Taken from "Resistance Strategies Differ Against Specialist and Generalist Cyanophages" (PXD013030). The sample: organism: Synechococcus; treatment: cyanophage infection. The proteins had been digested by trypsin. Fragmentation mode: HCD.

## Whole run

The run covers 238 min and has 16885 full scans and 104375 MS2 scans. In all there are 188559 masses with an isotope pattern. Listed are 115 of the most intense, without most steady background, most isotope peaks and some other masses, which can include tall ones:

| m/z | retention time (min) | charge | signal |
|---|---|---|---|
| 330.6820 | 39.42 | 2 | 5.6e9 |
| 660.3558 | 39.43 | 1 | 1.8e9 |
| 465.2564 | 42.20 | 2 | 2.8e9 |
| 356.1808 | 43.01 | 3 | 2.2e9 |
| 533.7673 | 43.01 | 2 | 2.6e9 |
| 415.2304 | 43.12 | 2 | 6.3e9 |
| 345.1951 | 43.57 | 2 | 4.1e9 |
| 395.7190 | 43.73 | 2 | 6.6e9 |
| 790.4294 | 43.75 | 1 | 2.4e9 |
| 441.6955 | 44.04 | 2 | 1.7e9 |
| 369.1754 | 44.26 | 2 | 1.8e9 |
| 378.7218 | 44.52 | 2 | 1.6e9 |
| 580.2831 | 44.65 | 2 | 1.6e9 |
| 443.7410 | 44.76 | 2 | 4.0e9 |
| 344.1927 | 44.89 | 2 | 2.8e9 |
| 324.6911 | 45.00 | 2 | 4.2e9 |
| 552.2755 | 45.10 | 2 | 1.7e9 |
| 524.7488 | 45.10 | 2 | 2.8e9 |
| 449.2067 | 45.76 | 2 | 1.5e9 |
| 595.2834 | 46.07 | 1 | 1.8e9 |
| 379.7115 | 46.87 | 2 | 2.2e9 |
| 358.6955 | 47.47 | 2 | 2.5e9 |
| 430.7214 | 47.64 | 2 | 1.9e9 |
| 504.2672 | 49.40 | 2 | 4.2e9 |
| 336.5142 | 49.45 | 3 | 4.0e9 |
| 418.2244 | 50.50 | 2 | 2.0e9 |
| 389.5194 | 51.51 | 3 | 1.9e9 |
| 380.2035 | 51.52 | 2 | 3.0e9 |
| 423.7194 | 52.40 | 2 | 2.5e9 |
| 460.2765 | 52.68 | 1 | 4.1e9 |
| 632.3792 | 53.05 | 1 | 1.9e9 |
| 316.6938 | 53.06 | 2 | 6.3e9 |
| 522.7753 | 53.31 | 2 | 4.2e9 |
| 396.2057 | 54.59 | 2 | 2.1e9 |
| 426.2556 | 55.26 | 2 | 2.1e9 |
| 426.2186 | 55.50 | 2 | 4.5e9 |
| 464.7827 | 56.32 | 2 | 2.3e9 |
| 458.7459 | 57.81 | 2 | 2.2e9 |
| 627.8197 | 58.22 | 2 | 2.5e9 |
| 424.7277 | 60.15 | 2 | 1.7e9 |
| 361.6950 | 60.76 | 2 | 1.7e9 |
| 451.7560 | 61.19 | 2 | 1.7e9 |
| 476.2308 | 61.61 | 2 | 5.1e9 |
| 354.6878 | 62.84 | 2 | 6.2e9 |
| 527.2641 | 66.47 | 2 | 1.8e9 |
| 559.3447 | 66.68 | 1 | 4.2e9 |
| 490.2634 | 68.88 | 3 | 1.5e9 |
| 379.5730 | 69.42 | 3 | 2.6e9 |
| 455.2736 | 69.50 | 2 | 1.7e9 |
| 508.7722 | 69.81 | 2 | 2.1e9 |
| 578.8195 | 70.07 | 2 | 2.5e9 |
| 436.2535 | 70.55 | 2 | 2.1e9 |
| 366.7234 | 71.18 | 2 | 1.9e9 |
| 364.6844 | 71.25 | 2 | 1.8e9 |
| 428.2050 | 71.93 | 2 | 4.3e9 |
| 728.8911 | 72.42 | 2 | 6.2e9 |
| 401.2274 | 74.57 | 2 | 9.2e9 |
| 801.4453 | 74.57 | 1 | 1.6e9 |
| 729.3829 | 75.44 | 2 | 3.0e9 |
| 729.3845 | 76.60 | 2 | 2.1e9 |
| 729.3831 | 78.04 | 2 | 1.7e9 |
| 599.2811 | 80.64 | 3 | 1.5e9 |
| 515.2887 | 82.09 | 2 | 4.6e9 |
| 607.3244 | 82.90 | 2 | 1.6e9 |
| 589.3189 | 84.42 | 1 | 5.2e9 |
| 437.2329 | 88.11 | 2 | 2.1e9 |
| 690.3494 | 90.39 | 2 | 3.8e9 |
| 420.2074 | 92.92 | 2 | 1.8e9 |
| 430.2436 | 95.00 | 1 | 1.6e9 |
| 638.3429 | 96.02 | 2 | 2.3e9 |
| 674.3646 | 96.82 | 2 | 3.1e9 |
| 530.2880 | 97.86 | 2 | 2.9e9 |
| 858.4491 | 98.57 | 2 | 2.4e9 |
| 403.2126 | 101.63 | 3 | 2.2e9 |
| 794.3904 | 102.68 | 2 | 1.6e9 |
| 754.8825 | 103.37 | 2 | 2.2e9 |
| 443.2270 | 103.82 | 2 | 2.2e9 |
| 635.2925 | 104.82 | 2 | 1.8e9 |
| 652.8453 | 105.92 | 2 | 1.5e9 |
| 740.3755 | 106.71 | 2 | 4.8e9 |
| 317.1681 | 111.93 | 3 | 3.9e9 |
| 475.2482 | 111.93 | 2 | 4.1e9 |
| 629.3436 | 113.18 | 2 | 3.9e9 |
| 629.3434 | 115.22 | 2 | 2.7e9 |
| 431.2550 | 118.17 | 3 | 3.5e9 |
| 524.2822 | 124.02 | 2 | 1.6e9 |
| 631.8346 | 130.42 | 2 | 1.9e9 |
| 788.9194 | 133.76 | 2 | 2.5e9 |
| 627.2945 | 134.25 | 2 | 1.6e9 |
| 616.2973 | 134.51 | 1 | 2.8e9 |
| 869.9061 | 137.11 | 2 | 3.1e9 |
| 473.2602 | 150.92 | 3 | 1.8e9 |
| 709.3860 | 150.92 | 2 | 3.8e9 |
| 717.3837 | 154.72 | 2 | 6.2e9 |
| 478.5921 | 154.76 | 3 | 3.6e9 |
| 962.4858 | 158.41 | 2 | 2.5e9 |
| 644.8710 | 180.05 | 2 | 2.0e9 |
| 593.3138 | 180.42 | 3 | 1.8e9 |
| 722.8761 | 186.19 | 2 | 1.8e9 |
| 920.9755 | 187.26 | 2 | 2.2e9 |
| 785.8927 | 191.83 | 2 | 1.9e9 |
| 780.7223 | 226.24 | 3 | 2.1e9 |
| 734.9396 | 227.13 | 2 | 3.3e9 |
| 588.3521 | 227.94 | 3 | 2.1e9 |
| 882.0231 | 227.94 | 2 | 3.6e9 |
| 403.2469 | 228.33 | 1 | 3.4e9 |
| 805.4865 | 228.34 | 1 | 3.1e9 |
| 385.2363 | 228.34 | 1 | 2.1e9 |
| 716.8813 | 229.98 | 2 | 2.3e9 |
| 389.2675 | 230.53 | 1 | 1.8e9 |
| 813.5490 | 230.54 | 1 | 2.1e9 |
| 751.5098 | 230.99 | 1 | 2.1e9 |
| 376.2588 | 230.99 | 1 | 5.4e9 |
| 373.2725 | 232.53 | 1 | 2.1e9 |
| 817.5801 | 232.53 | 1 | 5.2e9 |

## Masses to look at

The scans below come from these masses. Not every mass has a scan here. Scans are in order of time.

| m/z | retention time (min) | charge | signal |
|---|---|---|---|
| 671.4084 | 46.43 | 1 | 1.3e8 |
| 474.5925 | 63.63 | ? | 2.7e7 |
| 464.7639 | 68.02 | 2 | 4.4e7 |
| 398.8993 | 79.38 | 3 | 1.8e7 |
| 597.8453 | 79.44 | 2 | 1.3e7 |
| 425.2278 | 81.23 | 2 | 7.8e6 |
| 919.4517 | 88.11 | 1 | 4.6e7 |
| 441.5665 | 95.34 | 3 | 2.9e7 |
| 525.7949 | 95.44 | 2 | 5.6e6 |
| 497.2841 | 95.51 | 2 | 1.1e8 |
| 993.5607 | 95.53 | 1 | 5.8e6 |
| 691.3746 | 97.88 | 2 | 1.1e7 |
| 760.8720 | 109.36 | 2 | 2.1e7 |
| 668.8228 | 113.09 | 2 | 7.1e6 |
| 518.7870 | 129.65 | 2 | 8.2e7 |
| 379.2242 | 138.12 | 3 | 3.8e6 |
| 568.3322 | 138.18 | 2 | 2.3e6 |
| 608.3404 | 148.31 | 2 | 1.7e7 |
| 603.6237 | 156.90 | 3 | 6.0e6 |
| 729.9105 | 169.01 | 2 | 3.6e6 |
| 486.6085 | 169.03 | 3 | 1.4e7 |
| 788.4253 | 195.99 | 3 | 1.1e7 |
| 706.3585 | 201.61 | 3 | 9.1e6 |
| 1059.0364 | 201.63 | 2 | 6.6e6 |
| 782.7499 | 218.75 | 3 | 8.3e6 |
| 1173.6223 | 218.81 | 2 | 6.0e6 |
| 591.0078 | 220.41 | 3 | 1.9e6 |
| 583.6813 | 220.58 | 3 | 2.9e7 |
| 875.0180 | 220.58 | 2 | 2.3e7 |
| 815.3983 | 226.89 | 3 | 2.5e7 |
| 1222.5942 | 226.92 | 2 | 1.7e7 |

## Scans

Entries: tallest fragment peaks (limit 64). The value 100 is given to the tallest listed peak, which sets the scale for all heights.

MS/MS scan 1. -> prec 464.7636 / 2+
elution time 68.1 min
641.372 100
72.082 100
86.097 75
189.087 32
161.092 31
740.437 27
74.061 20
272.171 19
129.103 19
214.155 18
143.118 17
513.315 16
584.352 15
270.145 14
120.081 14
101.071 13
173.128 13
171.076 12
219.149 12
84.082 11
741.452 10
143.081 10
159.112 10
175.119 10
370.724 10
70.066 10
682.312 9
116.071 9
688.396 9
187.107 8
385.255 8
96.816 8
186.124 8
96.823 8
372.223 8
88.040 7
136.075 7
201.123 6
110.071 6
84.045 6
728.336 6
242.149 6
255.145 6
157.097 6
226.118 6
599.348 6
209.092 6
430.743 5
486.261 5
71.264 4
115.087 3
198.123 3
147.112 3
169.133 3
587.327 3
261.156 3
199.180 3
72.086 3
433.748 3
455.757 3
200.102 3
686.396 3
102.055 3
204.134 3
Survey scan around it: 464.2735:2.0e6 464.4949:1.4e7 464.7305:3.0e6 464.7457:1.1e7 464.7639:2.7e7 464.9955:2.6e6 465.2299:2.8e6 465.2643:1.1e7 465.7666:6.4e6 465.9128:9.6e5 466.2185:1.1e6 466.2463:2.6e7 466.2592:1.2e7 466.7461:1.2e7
Sequences that fit:
- TSVGAQIPR 0.99
Annotation: 70.066 is immonium P | 72.082 is immonium V | 74.061 is a1 | 84.045 is immonium Q-NH3 | 86.097 is immonium L/I | 101.071 is immonium Q | 129.103 is internal-VG-CO | 157.097 is internal-VG | 159.112 is internal-SV-CO | 161.092 is a2 | 171.076 is b2-H2O | 175.119 is y1 | 187.107 is internal-SV | 189.087 is b2 | 200.102 is internal-AQ | 214.155 is internal-QI-CO | 242.149 is internal-QI | 255.145 is y2-NH3 | 270.145 is b3-H2O | 272.171 is y2 | 370.724 is y7 2+ | 385.255 is y3 | 455.757 is precursor-H2O 2+ | 513.315 is y4 | 584.352 is y5 | 641.372 is y6 | 740.437 is y7

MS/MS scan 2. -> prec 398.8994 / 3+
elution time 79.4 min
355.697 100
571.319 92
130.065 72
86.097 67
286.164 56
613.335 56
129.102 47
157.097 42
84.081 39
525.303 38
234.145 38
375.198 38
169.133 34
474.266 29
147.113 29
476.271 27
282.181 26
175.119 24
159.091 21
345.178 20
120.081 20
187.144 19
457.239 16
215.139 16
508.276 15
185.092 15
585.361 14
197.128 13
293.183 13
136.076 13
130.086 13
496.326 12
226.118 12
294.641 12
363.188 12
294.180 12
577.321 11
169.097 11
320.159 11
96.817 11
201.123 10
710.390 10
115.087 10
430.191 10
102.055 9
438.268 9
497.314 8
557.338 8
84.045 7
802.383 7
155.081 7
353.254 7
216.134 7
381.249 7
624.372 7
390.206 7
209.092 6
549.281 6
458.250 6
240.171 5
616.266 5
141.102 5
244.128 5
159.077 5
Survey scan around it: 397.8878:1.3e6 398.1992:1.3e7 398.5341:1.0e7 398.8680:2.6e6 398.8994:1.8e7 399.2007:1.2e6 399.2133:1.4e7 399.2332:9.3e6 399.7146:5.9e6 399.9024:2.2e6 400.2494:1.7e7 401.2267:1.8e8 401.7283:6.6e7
Sequences that fit:
- DKPALVPVAER 0.98
Annotation: 84.045 is immonium E-H2O | 84.081 is immonium K-NH3 | 86.097 is immonium L/I | 102.055 is immonium E | 175.119 is y1 | 216.134 is a2 | 226.118 is b2-H2O | 244.128 is b2 | 282.181 is internal-PAL | 286.164 is y5 2+ | 375.198 is y3 | 381.249 is internal-PALV | 457.239 is y4-NH3 | 474.266 is y4 | 508.276 is b5-NH3 | 525.303 is b5 | 571.319 is y5 | 624.372 is b6

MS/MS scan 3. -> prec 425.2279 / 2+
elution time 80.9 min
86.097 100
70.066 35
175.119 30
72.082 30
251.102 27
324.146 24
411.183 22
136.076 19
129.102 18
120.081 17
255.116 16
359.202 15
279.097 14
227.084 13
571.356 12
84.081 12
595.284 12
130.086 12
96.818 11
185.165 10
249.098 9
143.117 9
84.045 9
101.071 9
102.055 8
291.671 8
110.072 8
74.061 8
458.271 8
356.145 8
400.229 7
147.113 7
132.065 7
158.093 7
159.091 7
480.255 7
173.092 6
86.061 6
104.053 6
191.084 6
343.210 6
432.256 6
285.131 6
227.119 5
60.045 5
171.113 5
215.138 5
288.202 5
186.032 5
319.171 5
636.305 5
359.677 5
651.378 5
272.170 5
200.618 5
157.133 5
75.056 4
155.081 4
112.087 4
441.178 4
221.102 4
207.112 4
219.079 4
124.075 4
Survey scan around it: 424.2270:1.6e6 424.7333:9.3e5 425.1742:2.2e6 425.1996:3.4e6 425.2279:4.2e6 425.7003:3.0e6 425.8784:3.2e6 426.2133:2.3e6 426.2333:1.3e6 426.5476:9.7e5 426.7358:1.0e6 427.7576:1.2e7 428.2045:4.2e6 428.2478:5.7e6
Sequences that fit:
- DYLVPSR 0.60
- DYVLPSR 0.05
Annotation (first sequence): 60.045 is immonium S | 70.066 is immonium P | 72.082 is immonium V | 86.097 is immonium L/I | 112.087 is immonium R-NH3 | 136.076 is immonium Y | 158.093 is y1-NH3 | 175.119 is y1 | 251.102 is a2 | 279.097 is b2 | 359.202 is y3 | 458.271 is y4 | 571.356 is y5

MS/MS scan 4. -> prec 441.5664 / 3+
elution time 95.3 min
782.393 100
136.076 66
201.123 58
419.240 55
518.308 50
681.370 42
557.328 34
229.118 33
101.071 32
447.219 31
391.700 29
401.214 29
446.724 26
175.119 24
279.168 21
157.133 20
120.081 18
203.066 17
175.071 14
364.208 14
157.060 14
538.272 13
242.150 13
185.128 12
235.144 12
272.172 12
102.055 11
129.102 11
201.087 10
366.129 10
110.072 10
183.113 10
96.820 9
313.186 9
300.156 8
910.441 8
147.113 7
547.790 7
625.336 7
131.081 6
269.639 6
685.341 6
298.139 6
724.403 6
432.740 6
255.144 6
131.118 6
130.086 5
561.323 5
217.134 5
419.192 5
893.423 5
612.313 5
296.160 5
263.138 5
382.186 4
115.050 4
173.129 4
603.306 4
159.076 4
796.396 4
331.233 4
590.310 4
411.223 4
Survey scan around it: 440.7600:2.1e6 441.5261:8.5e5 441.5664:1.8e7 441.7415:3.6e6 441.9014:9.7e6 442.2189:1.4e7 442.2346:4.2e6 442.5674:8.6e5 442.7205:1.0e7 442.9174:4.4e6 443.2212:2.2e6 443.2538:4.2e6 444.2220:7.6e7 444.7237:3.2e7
Sequences that fit:
- VEALQPFHPER 0.98
Annotation: 101.071 is immonium Q | 102.055 is immonium E | 110.072 is immonium H | 120.081 is immonium F | 157.133 is internal-AL-CO | 175.119 is y1 | 185.128 is internal-AL | 201.087 is internal-EA | 201.123 is a2 | 229.118 is b2 | 242.150 is internal-LQ | 269.639 is y4 2+ | 300.156 is b3 | 313.186 is internal-ALQ | 382.186 is internal-PFH | 391.700 is y6 2+ | 401.214 is y3 | 446.724 is y7-H2O 2+ | 447.219 is y7-NH3 2+ | 538.272 is y4 | 547.790 is y9 2+ | 603.306 is y10-H2O 2+ | 612.313 is y10 2+ | 685.341 is y5 | 782.393 is y6 | 893.423 is y7-NH3

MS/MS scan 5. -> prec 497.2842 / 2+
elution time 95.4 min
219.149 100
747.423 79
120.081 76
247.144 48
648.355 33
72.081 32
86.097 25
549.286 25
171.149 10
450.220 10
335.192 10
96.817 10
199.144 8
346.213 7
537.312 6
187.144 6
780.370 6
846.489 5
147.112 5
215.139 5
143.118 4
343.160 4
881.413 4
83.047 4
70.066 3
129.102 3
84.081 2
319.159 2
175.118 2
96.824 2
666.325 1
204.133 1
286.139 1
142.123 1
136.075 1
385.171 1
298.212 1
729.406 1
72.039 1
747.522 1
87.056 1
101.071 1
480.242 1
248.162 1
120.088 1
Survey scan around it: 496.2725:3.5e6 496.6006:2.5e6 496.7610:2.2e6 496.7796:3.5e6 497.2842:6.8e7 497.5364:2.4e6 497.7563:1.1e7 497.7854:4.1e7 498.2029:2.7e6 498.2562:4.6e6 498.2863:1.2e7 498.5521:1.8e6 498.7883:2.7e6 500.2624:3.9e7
Sequences that fit:
- FVVVVDSTK 0.99
Annotation: 72.081 is immonium V | 84.081 is immonium K-NH3 | 120.081 is immonium F | 129.102 is y1-H2O | 147.112 is y1 | 171.149 is internal-VV-CO | 199.144 is internal-VV | 219.149 is a2 | 247.144 is b2 | 248.162 is y2 | 298.212 is internal-VVV | 335.192 is y3 | 346.213 is b3 | 450.220 is y4 | 549.286 is y5 | 648.355 is y6 | 729.406 is y7-H2O | 747.423 is y7 | 846.489 is y8

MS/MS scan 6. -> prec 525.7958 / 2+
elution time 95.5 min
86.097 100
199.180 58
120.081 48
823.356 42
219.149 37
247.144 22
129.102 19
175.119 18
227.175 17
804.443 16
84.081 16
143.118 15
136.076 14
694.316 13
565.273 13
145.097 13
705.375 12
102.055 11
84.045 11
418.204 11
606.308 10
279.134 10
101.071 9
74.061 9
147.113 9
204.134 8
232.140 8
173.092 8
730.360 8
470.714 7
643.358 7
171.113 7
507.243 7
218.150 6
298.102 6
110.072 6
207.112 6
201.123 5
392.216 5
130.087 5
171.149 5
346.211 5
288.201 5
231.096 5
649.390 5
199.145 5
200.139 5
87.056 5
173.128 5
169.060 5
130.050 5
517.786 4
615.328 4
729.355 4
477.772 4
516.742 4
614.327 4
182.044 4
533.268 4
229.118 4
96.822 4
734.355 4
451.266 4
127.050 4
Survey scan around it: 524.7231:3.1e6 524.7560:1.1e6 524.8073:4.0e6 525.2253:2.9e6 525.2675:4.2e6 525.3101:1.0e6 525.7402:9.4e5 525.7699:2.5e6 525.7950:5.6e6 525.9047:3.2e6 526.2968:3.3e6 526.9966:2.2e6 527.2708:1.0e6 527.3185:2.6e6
Sequences that fit:
- FVVVVD[Carbamidomethyl]STK 0.50
Annotation: 74.061 is immonium T | 84.081 is immonium K-NH3 | 120.081 is immonium F | 129.102 is y1-H2O | 130.087 is y1-NH3 | 147.113 is y1 | 219.149 is a2 | 247.144 is b2 | 346.211 is b3 | 507.243 is y4 | 606.308 is y5 | 705.375 is y6 | 804.443 is y7

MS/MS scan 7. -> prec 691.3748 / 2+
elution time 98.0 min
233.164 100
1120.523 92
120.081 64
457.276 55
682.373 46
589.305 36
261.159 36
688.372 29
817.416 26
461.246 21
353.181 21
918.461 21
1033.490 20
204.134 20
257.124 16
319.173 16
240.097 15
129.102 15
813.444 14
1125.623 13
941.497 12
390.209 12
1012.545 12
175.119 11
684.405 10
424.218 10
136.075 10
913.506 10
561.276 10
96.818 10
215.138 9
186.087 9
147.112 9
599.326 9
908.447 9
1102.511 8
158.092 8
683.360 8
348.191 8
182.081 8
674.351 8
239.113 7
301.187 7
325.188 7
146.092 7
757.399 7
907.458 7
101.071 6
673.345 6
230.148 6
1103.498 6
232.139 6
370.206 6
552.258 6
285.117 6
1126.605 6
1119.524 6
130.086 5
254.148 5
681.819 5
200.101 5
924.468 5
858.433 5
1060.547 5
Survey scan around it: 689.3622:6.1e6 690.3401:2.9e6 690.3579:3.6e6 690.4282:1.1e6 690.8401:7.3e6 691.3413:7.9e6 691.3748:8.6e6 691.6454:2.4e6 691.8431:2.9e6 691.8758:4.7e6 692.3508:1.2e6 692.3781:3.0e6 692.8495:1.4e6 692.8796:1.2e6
Sequences that fit:
- QQLAQENLPGVGK 0.99
Annotation: 101.071 is a1 | 129.102 is y1-H2O | 130.086 is y1-NH3 | 147.112 is y1 | 204.134 is y2 | 239.113 is b2-H2O | 240.097 is b2-NH3 | 254.148 is internal-PGV | 257.124 is b2 | 325.188 is internal-NLP | 353.181 is b3-NH3 | 370.206 is b3 | 424.218 is b4-NH3 | 457.276 is y5 | 682.373 is precursor-H2O 2+ | 684.405 is y7 | 813.444 is y8 | 907.458 is b8-H2O | 908.447 is b8-NH3 | 924.468 is y9-NH3 | 941.497 is y9 | 1012.545 is y10 | 1125.623 is y11
Looks chimeric with: FLSNTEVQAASGR (2+, m/z 690.35): 175.119 is y1 | 232.139 is y2 | 261.159 is b2 | 319.173 is y3 | 348.191 is b3 | 390.209 is y4 | 461.246 is y5 | 589.305 is y6 | 688.372 is y7 | 817.416 is y8 | 918.461 is y9

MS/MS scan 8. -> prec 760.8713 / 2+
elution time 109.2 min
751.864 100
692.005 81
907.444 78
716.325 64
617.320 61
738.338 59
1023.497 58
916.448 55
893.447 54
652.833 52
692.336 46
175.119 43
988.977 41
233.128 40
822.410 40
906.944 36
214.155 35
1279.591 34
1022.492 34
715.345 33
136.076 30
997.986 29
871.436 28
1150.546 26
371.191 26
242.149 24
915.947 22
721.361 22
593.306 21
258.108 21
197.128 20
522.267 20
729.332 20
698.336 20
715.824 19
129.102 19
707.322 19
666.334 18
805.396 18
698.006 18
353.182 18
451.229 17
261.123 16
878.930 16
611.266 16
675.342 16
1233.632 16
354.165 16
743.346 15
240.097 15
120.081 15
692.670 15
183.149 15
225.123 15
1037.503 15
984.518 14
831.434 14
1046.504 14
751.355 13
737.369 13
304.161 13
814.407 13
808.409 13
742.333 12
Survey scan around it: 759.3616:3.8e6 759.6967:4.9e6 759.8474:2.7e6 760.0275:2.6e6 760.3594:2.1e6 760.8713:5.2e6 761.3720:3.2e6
Sequences that fit:
- QLEQEATQAAFER 0.99
Annotation: 120.081 is immonium F | 175.119 is y1 | 214.155 is a2 | 225.123 is b2-NH3 | 242.149 is b2 | 304.161 is y2 | 353.182 is b3-H2O | 354.165 is b3-NH3 | 371.191 is b3 | 451.229 is y3 | 522.267 is y4 | 593.306 is y5 | 611.266 is b5-NH3 | 721.361 is y6 | 751.864 is precursor-H2O 2+ | 822.410 is y7 | 893.447 is y8 | 1022.492 is y9 | 1150.546 is y10 | 1279.591 is y11

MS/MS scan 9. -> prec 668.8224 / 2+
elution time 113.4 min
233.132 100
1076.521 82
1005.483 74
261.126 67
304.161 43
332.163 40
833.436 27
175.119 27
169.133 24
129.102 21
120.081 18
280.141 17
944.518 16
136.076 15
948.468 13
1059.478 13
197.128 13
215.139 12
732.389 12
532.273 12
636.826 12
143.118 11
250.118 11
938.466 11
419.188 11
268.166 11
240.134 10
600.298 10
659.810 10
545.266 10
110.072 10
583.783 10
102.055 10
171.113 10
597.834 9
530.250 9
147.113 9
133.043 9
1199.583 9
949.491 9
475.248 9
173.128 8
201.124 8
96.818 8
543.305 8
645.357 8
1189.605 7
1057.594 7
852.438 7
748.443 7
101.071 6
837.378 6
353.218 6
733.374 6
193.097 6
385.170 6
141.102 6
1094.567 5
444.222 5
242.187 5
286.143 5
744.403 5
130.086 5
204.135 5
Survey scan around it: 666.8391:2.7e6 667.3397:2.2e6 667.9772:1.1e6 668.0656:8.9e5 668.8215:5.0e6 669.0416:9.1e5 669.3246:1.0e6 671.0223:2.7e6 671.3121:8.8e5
Sequences that fit:
- M[Oxidation]LAGDTSILDER 0.99
Annotation: 102.055 is immonium E | 173.128 is internal-SI-CO | 175.119 is y1 | 197.128 is b2-CH4SO | 201.124 is internal-SI | 233.132 is a2 | 261.126 is b2 | 268.166 is b3-CH4SO | 304.161 is y2 | 332.163 is b3 | 419.188 is y3 | 530.250 is y10-NH3 2+ | 532.273 is y4 | 636.826 is precursor-CH4SO 2+ | 645.357 is y5 | 732.389 is y6 | 833.436 is y7 | 948.468 is y8 | 1005.483 is y9 | 1076.521 is y10 | 1189.605 is y11

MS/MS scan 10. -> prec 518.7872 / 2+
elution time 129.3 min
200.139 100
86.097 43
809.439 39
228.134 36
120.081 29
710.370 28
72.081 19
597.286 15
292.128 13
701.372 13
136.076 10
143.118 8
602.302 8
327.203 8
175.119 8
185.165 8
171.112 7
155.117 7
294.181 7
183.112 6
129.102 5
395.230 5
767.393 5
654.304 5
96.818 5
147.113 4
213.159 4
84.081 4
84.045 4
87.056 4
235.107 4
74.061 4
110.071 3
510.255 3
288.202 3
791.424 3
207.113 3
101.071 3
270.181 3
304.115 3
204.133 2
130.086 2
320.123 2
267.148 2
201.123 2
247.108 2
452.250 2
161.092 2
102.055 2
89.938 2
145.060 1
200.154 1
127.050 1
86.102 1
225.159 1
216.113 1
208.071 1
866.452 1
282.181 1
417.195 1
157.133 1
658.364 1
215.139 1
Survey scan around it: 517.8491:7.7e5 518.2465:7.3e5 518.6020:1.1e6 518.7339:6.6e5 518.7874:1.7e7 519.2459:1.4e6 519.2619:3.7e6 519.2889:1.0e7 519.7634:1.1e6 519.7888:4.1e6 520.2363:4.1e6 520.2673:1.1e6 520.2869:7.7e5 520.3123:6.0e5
Sequences that fit:
- [Carbamidomethyl]-GLVLSDTFK 0.75
Annotation: 72.081 is immonium V | 74.061 is immonium T | 84.081 is immonium K-NH3 | 86.097 is immonium L/I | 87.056 is a1 | 120.081 is immonium F | 129.102 is y1-H2O | 130.086 is y1-NH3 | 147.113 is y1 | 183.112 is internal-LS-H2O | 185.165 is internal-LV-CO | 200.139 is a2 | 201.123 is internal-LS | 213.159 is internal-LV | 228.134 is b2 | 294.181 is y2 | 304.115 is internal-SDT | 327.203 is b3 | 395.230 is y3 | 417.195 is internal-LSDT | 510.255 is y4 | 597.286 is y5 | 710.370 is y6 | 791.424 is y7-H2O | 809.439 is y7

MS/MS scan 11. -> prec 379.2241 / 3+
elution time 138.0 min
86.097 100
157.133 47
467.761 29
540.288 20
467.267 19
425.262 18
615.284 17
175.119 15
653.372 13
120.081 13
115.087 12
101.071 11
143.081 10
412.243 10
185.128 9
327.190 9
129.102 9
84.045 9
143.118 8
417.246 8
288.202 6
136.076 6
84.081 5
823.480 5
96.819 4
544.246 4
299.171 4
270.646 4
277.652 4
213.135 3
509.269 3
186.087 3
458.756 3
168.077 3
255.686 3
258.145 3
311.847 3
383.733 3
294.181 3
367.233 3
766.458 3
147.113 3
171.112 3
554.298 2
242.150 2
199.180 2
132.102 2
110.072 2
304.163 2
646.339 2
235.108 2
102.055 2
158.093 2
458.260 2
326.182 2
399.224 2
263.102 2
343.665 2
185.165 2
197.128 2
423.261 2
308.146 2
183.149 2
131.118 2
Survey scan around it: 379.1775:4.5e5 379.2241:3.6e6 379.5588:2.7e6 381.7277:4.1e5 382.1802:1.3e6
Sequences that fit:
- ALQGLIDHLR 0.99
Annotation: 84.045 is immonium Q-NH3 | 86.097 is immonium L/I | 101.071 is immonium Q | 110.072 is immonium H | 143.118 is internal-GL-CO | 157.133 is a2 | 158.093 is y1-NH3 | 171.112 is internal-GL | 175.119 is y1 | 185.128 is b2 | 186.087 is internal-QG | 213.135 is y3 2+ | 242.150 is internal-LQ | 270.646 is y4 2+ | 288.202 is y2 | 299.171 is internal-LQG | 327.190 is y5 2+ | 383.733 is y6 2+ | 399.224 is internal-GLID | 412.243 is y7 2+ | 425.262 is y3 | 467.267 is y8-H2O 2+ | 467.761 is y8-NH3 2+ | 540.288 is y4 | 653.372 is y5 | 766.458 is y6 | 823.480 is y7

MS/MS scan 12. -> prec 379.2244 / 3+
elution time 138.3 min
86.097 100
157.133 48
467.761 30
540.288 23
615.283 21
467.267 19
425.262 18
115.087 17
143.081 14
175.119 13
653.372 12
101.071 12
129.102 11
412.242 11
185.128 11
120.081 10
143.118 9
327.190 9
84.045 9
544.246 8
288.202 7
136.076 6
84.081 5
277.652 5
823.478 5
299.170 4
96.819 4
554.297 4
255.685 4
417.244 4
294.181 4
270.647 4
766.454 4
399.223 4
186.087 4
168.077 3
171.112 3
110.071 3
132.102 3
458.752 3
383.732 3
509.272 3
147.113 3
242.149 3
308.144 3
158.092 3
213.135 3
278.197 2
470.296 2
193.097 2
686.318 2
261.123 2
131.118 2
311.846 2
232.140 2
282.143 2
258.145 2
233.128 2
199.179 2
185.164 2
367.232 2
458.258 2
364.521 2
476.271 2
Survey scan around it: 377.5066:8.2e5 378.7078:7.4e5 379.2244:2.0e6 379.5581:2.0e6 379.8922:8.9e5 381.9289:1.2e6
Same precursor as scan 11 and at about the same time. Recurring here: scan 11's y4, y4 2+, y5, y5 2+, y6, y6 2+, y7 and y7 2+.
Sequences that fit:
- ALQGLIDHLR 0.99
Annotation: 84.045 is immonium Q-NH3 | 86.097 is immonium L/I | 101.071 is immonium Q | 110.071 is immonium H | 143.118 is internal-GL-CO | 157.133 is a2 | 158.092 is y1-NH3 | 171.112 is internal-GL | 175.119 is y1 | 185.128 is b2 | 186.087 is internal-QG | 213.135 is y3 2+ | 242.149 is internal-LQ | 270.647 is y4 2+ | 288.202 is y2 | 299.170 is internal-LQG | 327.190 is y5 2+ | 383.732 is y6 2+ | 399.223 is internal-GLID | 412.242 is y7 2+ | 425.262 is y3 | 467.267 is y8-H2O 2+ | 467.761 is y8-NH3 2+ | 476.271 is y8 2+ | 540.288 is y4 | 653.372 is y5 | 766.454 is y6 | 823.478 is y7

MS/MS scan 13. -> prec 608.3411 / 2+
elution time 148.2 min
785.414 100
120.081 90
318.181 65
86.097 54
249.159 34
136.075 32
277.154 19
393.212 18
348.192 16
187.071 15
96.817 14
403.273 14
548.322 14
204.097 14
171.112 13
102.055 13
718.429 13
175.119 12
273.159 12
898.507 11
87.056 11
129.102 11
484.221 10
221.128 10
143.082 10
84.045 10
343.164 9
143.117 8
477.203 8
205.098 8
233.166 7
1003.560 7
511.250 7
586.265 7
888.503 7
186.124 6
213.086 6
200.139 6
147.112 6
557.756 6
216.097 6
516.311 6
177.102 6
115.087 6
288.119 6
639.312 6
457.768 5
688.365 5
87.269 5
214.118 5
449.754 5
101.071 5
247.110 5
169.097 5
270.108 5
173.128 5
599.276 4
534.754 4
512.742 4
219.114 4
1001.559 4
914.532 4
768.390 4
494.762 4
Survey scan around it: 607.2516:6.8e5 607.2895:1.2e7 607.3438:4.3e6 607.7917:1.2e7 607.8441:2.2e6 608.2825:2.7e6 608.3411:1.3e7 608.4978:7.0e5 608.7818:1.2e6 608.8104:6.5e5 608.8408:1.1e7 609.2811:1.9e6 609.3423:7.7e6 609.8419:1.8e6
Sequences that fit:
- LGFLPGDLQQK 0.99
Annotation: 84.045 is immonium Q-NH3 | 86.097 is immonium L/I | 101.071 is immonium Q | 120.081 is immonium F | 129.102 is y1-H2O | 143.117 is a2 | 147.112 is y1 | 171.112 is b2 | 177.102 is internal-GF-CO | 205.098 is internal-GF | 270.108 is internal-PGD | 318.181 is b3 | 393.212 is y7 2+ | 449.754 is y8 2+ | 511.250 is internal-PGDLQ | 516.311 is y4 | 639.312 is internal-PGDLQQ | 688.365 is y6 | 768.390 is y7-NH3 | 785.414 is y7 | 898.507 is y8

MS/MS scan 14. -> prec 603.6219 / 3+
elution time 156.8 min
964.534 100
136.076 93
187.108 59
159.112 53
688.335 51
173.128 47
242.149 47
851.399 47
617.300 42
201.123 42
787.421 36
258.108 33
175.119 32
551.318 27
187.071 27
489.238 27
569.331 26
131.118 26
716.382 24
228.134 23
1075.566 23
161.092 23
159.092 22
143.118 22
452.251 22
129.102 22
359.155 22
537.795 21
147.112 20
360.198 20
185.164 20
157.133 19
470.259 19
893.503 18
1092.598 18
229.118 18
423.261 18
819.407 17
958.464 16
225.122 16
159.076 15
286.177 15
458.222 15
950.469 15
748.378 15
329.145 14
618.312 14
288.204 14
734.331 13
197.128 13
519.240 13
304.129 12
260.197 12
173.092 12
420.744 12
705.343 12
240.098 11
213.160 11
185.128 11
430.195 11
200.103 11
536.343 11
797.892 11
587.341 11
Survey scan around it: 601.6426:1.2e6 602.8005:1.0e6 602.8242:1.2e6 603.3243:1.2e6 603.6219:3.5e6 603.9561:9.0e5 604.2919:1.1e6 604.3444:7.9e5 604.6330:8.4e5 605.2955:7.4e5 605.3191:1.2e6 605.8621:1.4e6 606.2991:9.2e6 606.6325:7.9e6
Sequences that fit:
- SLEQWSQVYAQEANR 0.99
Annotation: 136.076 is immonium Y | 159.092 is immonium W | 173.128 is a2 | 175.119 is y1 | 201.123 is b2 | 329.145 is internal-AQE | 360.198 is y3 | 458.222 is b4 | 489.238 is y4 | 617.300 is y5 | 688.335 is y6 | 851.399 is y7 | 950.469 is y8 | 958.464 is b8
Looks chimeric with: IQADEILYLK (2+, m/z 603.34): 147.112 is y1 | 242.149 is b2 | 260.197 is y2 | 423.261 is y3 | 536.343 is y4 | 964.534 is y8 | 1092.598 is y9

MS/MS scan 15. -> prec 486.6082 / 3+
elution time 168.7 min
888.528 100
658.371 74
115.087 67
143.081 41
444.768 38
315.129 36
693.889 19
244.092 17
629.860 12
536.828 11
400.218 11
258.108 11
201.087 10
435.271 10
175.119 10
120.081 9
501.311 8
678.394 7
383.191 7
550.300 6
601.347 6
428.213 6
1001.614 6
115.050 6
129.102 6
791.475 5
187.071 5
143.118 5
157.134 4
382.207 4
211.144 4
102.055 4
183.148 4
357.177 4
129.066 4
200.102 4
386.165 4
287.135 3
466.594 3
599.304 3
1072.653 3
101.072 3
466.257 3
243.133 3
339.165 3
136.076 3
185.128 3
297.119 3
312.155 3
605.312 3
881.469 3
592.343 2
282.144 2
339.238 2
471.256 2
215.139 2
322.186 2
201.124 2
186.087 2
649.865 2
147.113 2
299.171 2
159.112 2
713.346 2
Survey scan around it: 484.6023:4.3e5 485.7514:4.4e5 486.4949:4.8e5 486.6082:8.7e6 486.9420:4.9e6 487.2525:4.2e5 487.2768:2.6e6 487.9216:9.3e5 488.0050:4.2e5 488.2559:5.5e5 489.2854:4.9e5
Sequences that fit:
- AAGGEALPLKDLFR 0.99
Annotation: 101.072 is internal-AG-CO | 102.055 is immonium E | 115.050 is internal-GG | 115.087 is a2 | 120.081 is immonium F | 129.066 is internal-AG | 143.081 is b2 | 157.134 is internal-AL-CO | 175.119 is y1 | 183.148 is internal-LP-CO | 185.128 is internal-AL | 186.087 is internal-AGG | 187.071 is internal-GE | 200.102 is b3 | 201.087 is internal-EA | 211.144 is internal-LP | 244.092 is internal-GGE | 258.108 is internal-GEA | 315.129 is internal-AGGE | 322.186 is y2 | 339.238 is internal-PLK | 386.165 is b5 | 435.271 is y3 | 444.768 is y7 2+ | 501.311 is y8 2+ | 536.828 is y9 2+ | 550.300 is y4 | 592.343 is y10-H2O 2+ | 601.347 is y10 2+ | 629.860 is y11 2+ | 658.371 is y12 2+ | 678.394 is y5 | 693.889 is y13 2+ | 791.475 is y6 | 888.528 is y7 | 1001.614 is y8 | 1072.653 is y9

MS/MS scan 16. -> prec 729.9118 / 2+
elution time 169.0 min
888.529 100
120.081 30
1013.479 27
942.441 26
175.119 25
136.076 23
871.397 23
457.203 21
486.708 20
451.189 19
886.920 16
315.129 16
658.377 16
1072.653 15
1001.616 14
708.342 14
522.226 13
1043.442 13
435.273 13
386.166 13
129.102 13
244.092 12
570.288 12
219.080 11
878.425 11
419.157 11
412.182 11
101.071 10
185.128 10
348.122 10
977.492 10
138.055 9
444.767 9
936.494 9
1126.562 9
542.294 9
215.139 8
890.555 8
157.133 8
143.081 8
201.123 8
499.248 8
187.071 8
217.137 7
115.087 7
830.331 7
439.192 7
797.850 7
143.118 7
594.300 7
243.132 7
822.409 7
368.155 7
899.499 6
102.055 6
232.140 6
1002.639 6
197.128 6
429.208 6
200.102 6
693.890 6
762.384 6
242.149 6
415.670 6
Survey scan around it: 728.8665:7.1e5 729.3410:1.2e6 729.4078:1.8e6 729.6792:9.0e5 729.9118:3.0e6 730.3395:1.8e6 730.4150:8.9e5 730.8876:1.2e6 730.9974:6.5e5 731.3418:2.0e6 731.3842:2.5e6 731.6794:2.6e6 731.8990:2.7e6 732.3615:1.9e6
Sequences that fit:
- AAGGEALPLKDLFR with an M+1 precursor 0.99
Annotation: 102.055 is immonium E | 115.087 is a2 | 120.081 is immonium F | 143.081 is b2 | 175.119 is y1 | 200.102 is b3 | 244.092 is internal-GGE | 315.129 is internal-AGGE | 368.155 is b5-H2O | 386.166 is b5 | 429.208 is a6 | 435.273 is y3 | 439.192 is b6-H2O | 444.767 is y7 2+ | 457.203 is b6 | 542.294 is a7 | 570.288 is b7 | 658.377 is y12 2+ | 693.890 is y13 2+ | 888.529 is y7 | 1001.616 is y8 | 1072.653 is y9

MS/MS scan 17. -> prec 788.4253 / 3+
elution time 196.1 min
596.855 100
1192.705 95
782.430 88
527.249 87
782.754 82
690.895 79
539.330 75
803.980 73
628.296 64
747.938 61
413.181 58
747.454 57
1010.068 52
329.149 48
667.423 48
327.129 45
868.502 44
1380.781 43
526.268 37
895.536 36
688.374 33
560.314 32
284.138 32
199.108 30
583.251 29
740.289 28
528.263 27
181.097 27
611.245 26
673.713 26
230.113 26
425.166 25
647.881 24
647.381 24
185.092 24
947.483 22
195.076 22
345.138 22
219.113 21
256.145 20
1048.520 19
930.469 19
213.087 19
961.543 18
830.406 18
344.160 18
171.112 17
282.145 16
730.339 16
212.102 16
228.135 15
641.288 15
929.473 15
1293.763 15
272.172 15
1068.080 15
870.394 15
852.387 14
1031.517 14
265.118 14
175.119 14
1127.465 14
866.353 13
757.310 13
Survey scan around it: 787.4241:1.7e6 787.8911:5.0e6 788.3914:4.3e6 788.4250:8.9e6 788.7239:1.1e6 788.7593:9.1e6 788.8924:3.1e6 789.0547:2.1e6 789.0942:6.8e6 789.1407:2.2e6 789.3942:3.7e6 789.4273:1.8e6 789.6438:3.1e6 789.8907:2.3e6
Sequences that fit:
- QTDPWELISTPTVLDKPVAPR 0.99
Annotation: 171.112 is internal-VA | 175.119 is y1 | 181.097 is internal-TP-H2O | 199.108 is internal-TP | 212.102 is b2-H2O | 213.087 is b2-NH3 | 230.113 is b2 | 256.145 is internal-PW-CO | 272.172 is y2 | 284.138 is internal-PW | 327.129 is b3-H2O | 345.138 is b3 | 413.181 is internal-PWE | 425.166 is b4-NH3 | 526.268 is internal-PWEL | 539.330 is y5 | 596.855 is y11 2+ | 611.245 is b5-NH3 | 647.381 is y12 2+ | 647.881 is y12 2+ iso1 | 667.423 is y6 | 673.713 is y18 3+ | 690.895 is y13 2+ | 740.289 is b6-NH3 | 757.310 is b6 | 782.754 is precursor-NH3 3+ | 803.980 is y15 2+ | 852.387 is b7-H2O | 868.502 is y16 2+ | 870.394 is b7 | 895.536 is y8 | 961.543 is y17 2+ | 1010.068 is y18 2+ | 1192.705 is y11 | 1293.763 is y12 | 1380.781 is y13

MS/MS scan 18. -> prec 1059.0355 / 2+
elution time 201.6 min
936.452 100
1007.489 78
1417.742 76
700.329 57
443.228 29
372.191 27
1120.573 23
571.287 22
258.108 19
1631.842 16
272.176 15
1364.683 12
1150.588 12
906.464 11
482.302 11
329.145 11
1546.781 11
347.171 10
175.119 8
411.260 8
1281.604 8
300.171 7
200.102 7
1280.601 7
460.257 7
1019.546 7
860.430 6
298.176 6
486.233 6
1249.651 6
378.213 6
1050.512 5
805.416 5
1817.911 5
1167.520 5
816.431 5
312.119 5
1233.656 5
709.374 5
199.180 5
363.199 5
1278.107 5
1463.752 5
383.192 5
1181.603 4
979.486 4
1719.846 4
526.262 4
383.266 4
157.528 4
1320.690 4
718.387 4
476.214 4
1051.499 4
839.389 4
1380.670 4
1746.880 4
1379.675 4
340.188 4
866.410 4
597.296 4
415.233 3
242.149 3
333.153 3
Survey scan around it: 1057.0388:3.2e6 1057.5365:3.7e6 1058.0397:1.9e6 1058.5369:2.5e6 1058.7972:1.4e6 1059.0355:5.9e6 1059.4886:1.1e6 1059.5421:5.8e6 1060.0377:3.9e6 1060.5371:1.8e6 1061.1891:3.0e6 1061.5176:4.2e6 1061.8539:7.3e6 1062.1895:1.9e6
Sequences that fit:
- WIADPAVDVMITSGGTGLTGR 0.99
Annotation: 175.119 is y1 | 272.176 is a2 | 300.171 is b2 | 486.233 is b4 | 718.387 is y8 | 805.416 is y9 | 816.431 is y17 2+ | 906.464 is y10 | 1019.546 is y11 | 1150.588 is y12 | 1249.651 is y13 | 1364.683 is y14 | 1463.752 is y15 | 1631.842 is y17 | 1746.880 is y18 | 1817.911 is y19

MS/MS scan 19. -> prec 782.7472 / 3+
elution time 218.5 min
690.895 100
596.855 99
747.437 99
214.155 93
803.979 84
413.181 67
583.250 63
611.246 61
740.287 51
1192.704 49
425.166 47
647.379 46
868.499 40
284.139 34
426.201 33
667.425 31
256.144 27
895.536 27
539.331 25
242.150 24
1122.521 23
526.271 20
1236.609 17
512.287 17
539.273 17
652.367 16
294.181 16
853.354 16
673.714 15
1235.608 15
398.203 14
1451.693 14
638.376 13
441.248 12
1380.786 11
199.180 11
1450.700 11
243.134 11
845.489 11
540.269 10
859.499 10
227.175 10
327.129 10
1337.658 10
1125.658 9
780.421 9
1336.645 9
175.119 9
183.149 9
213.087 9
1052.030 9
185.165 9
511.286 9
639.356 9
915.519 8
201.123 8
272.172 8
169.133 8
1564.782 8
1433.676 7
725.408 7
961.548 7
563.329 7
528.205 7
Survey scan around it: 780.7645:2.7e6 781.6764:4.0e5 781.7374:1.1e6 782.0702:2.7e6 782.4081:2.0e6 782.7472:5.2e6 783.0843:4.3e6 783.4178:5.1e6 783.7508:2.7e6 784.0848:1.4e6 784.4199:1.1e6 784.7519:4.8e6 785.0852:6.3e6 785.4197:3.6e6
Compared with scan 17, this peptide measures about 17.03 Da lighter. Shared peaks include scan 17's y11 2+, y12 2+, y13, y13 2+, y15 2+, y16 2+, y17 2+ and y18 3+. Shifted by that mass: that scan's b6 to 740.287.
Sequences that fit:
- [Gln->pyro-Glu]-QTDPWELISTPTVLDKPVAPR 0.99
Annotation: 175.119 is y1 | 199.180 is internal-LI-CO | 201.123 is internal-IS | 213.087 is b2 | 227.175 is internal-LI | 243.134 is internal-EL | 256.144 is internal-PW-CO | 272.172 is y2 | 284.139 is internal-PW | 413.181 is internal-PWE | 425.166 is b4 | 528.205 is internal-DPWE | 539.331 is y5 | 583.250 is a5 | 596.855 is y11 2+ | 611.246 is b5 | 638.376 is y12-H2O 2+ | 647.379 is y12 2+ | 667.425 is y6 | 673.714 is y18 3+ | 690.895 is y13 2+ | 740.287 is b6 | 747.437 is y14 2+ | 803.979 is y15 2+ | 859.499 is y16-H2O 2+ | 868.499 is y16 2+ | 895.536 is y8 | 961.548 is y17 2+ | 1192.704 is y11 | 1380.786 is y13 | 1451.693 is b13 | 1564.782 is b14

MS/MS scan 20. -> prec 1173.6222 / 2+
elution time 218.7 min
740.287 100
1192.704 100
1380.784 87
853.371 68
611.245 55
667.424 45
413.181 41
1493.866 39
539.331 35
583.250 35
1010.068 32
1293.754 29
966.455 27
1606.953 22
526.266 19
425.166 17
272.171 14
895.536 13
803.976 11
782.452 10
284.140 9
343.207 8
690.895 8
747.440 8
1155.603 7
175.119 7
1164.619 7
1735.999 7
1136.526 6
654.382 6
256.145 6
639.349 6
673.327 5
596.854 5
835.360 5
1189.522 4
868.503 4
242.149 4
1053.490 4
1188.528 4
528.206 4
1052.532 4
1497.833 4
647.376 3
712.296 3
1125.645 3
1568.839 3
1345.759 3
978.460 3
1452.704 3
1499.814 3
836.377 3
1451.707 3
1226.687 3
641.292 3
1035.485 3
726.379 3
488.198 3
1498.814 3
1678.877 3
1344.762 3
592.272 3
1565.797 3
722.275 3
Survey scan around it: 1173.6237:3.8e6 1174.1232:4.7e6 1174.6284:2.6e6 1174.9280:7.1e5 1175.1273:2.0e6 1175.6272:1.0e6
The same neutral mass as scan 19, in a different charge state and at about the same time. The peaks in common include scan 19's y11, y11 2+, y12 2+, y13, y13 2+, y14 2+, y15 2+ and y16 2+.
Sequences that fit:
- [Gln->pyro-Glu]-QTDPWELISTPTVLDKPVAPR 0.99
Annotation: 175.119 is y1 | 256.145 is internal-PW-CO | 272.171 is y2 | 284.140 is internal-PW | 343.207 is y3 | 413.181 is internal-PWE | 425.166 is b4 | 526.266 is internal-PWEL | 528.206 is internal-DPWE | 539.331 is y5 | 583.250 is a5 | 596.854 is y11 2+ | 611.245 is b5 | 639.349 is internal-PWELI | 647.376 is y12 2+ | 654.382 is internal-PTVLDK | 667.424 is y6 | 690.895 is y13 2+ | 712.296 is a6 | 722.275 is b6-H2O | 726.379 is internal-PWELIS | 740.287 is b6 | 747.440 is y14 2+ | 782.452 is y7 | 803.976 is y15 2+ | 835.360 is b7-H2O | 853.371 is b7 | 868.503 is y16 2+ | 895.536 is y8 | 966.455 is b8 | 1010.068 is y18 2+ | 1035.485 is b9-H2O | 1053.490 is b9 | 1136.526 is b10-H2O | 1164.619 is precursor-H2O 2+ | 1192.704 is y11 | 1293.754 is y12 | 1380.784 is y13 | 1451.707 is b13 | 1452.704 is b13 iso1 | 1493.866 is y14 | 1606.953 is y15 | 1735.999 is y16

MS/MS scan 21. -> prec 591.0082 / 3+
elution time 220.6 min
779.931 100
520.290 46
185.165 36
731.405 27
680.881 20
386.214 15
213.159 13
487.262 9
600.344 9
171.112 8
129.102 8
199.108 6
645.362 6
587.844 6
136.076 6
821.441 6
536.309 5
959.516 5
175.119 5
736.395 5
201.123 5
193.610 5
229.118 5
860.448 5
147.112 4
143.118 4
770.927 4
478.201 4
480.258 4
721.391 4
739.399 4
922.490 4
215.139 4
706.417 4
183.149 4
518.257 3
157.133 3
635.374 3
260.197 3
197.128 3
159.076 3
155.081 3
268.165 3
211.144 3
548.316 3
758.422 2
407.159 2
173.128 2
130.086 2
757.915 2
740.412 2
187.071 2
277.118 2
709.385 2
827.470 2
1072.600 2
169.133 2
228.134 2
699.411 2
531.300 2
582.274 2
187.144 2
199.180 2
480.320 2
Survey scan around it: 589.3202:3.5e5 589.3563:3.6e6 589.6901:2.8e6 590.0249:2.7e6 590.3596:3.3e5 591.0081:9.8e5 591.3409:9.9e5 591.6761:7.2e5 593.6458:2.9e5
Sequences that fit: not identified

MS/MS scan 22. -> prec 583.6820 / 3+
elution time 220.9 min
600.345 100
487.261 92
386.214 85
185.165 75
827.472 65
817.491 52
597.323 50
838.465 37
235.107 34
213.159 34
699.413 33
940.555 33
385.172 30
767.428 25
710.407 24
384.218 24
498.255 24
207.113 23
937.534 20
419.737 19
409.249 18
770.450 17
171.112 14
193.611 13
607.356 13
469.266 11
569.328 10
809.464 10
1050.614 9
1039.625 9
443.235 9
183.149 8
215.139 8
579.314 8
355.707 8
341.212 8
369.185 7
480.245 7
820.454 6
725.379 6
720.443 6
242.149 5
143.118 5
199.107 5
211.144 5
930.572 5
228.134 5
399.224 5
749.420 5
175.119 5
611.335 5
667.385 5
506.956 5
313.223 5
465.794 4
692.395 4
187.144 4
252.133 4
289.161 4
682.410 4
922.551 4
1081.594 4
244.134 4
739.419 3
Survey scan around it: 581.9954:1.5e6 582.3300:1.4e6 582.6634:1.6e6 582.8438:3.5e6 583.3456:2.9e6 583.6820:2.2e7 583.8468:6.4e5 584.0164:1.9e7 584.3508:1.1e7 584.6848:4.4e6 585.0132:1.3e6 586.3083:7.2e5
Sequences that fit:
- LVPTADLVIGAVLTPGGR 0.99
Annotation: 143.118 is internal-IG-CO | 171.112 is internal-IG | 175.119 is y1 | 185.165 is a2 | 187.144 is internal-LT-CO | 193.611 is y4 2+ | 199.107 is internal-PT | 213.159 is b2 | 215.139 is internal-LT | 228.134 is internal-GAV | 242.149 is internal-IGA | 244.134 is y5 2+ | 289.161 is y3 | 369.185 is y4-NH3 | 385.172 is internal-PTAD | 386.214 is y4 | 399.224 is internal-ADLV | 487.261 is y5 | 498.255 is internal-PTADL | 569.328 is a6 | 579.314 is b6-H2O | 597.323 is b6 | 600.345 is y6 | 682.410 is a7 | 692.395 is b7-H2O | 699.413 is y7 | 710.407 is b7 | 770.450 is y8 | 827.472 is y9 | 922.551 is b9 | 940.555 is y10 | 1039.625 is y11 | 1050.614 is b11

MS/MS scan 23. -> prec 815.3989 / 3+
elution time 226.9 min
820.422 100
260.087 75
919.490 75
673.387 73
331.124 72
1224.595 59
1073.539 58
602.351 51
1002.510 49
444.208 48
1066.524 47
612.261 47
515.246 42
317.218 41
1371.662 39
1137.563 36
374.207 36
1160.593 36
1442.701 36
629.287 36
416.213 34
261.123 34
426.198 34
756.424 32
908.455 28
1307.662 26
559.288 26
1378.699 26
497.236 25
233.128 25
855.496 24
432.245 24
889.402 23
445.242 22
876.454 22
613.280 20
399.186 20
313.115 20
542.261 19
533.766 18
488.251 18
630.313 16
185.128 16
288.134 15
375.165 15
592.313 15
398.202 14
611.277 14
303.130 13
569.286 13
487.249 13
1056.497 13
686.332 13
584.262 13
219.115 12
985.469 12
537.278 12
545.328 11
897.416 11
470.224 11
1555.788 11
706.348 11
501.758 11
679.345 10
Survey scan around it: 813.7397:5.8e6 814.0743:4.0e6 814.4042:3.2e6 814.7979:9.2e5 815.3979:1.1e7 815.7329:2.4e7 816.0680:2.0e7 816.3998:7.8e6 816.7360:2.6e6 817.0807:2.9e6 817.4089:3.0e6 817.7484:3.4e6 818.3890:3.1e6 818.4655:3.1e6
Sequences that fit:
- SGDALANPYLAFSAM[Oxidation]VM[Oxidation]AGLDGIK 0.99
Annotation: 185.128 is internal-AL | 233.128 is internal-PY-CO | 260.087 is b3 | 261.123 is internal-PY | 303.130 is a4 | 313.115 is b4-H2O | 317.218 is y3 | 331.124 is b4 | 374.207 is internal-PYL | 375.165 is internal-NPY | 416.213 is a5 | 426.198 is b5-H2O | 432.245 is y4 | 444.208 is b5 | 445.242 is internal-PYLA | 487.249 is a6 | 488.251 is internal-NPYL | 497.236 is b6-H2O | 515.246 is b6 | 533.766 is y10 2+ | 545.328 is y5 | 569.286 is y11 2+ | 592.313 is internal-PYLAF | 602.351 is y6 | 611.277 is b7-H2O | 612.261 is b7-NH3 | 629.287 is b7 | 673.387 is y7 | 679.345 is internal-PYLAFS | 686.332 is y13 2+ | 756.424 is y8-CH4SO | 820.422 is y8 | 855.496 is y9-CH4SO | 876.454 is y17-CH4SO 2+ | 889.402 is b9 | 908.455 is y17 2+ | 919.490 is y9 | 985.469 is b10-NH3 | 1056.497 is b11-NH3 | 1066.524 is y10 | 1137.563 is y11 | 1160.593 is y12-CH4SO | 1224.595 is y12 | 1307.662 is y13-CH4SO | 1371.662 is y13 | 1378.699 is y14-CH4SO | 1442.701 is y14 | 1555.788 is y15

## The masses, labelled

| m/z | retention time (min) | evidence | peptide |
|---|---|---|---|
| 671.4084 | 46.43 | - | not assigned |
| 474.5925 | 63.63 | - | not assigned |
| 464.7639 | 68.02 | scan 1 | TSVGAQIPR |
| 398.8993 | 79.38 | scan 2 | DKPALVPVAER |
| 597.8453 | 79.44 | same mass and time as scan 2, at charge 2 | DKPALVPVAER |
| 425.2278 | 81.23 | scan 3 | DYLVPSR (uncertain) |
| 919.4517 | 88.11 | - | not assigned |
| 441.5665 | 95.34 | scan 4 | VEALQPFHPER |
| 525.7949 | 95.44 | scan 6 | FVVVVD[Carbamidomethyl]STK (only a guess) |
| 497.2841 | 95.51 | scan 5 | FVVVVDSTK |
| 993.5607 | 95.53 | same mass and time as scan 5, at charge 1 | FVVVVDSTK |
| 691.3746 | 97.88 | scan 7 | QQLAQENLPGVGK |
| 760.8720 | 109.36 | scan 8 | QLEQEATQAAFER |
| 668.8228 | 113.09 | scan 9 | M[Oxidation]LAGDTSILDER |
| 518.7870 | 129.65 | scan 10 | [Carbamidomethyl]-GLVLSDTFK (uncertain) |
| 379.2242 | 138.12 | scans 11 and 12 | ALQGLIDHLR |
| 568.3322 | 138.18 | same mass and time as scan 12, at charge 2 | ALQGLIDHLR |
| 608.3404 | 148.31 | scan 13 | LGFLPGDLQQK |
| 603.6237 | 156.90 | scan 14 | SLEQWSQVYAQEANR |
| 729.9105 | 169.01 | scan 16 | AAGGEALPLKDLFR with an M+1 precursor |
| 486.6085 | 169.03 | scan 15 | AAGGEALPLKDLFR |
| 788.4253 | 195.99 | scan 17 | QTDPWELISTPTVLDKPVAPR |
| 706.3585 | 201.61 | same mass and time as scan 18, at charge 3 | WIADPAVDVMITSGGTGLTGR |
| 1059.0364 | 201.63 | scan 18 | WIADPAVDVMITSGGTGLTGR |
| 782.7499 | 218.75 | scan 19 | [Gln->pyro-Glu]-QTDPWELISTPTVLDKPVAPR |
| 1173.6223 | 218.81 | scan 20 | [Gln->pyro-Glu]-QTDPWELISTPTVLDKPVAPR |
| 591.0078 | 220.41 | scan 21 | not assigned |
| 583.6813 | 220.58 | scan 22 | LVPTADLVIGAVLTPGGR |
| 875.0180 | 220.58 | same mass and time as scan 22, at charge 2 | LVPTADLVIGAVLTPGGR |
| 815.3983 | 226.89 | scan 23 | SGDALANPYLAFSAM[Oxidation]VM[Oxidation]AGLDGIK |
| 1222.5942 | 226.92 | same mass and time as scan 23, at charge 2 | SGDALANPYLAFSAM[Oxidation]VM[Oxidation]AGLDGIK |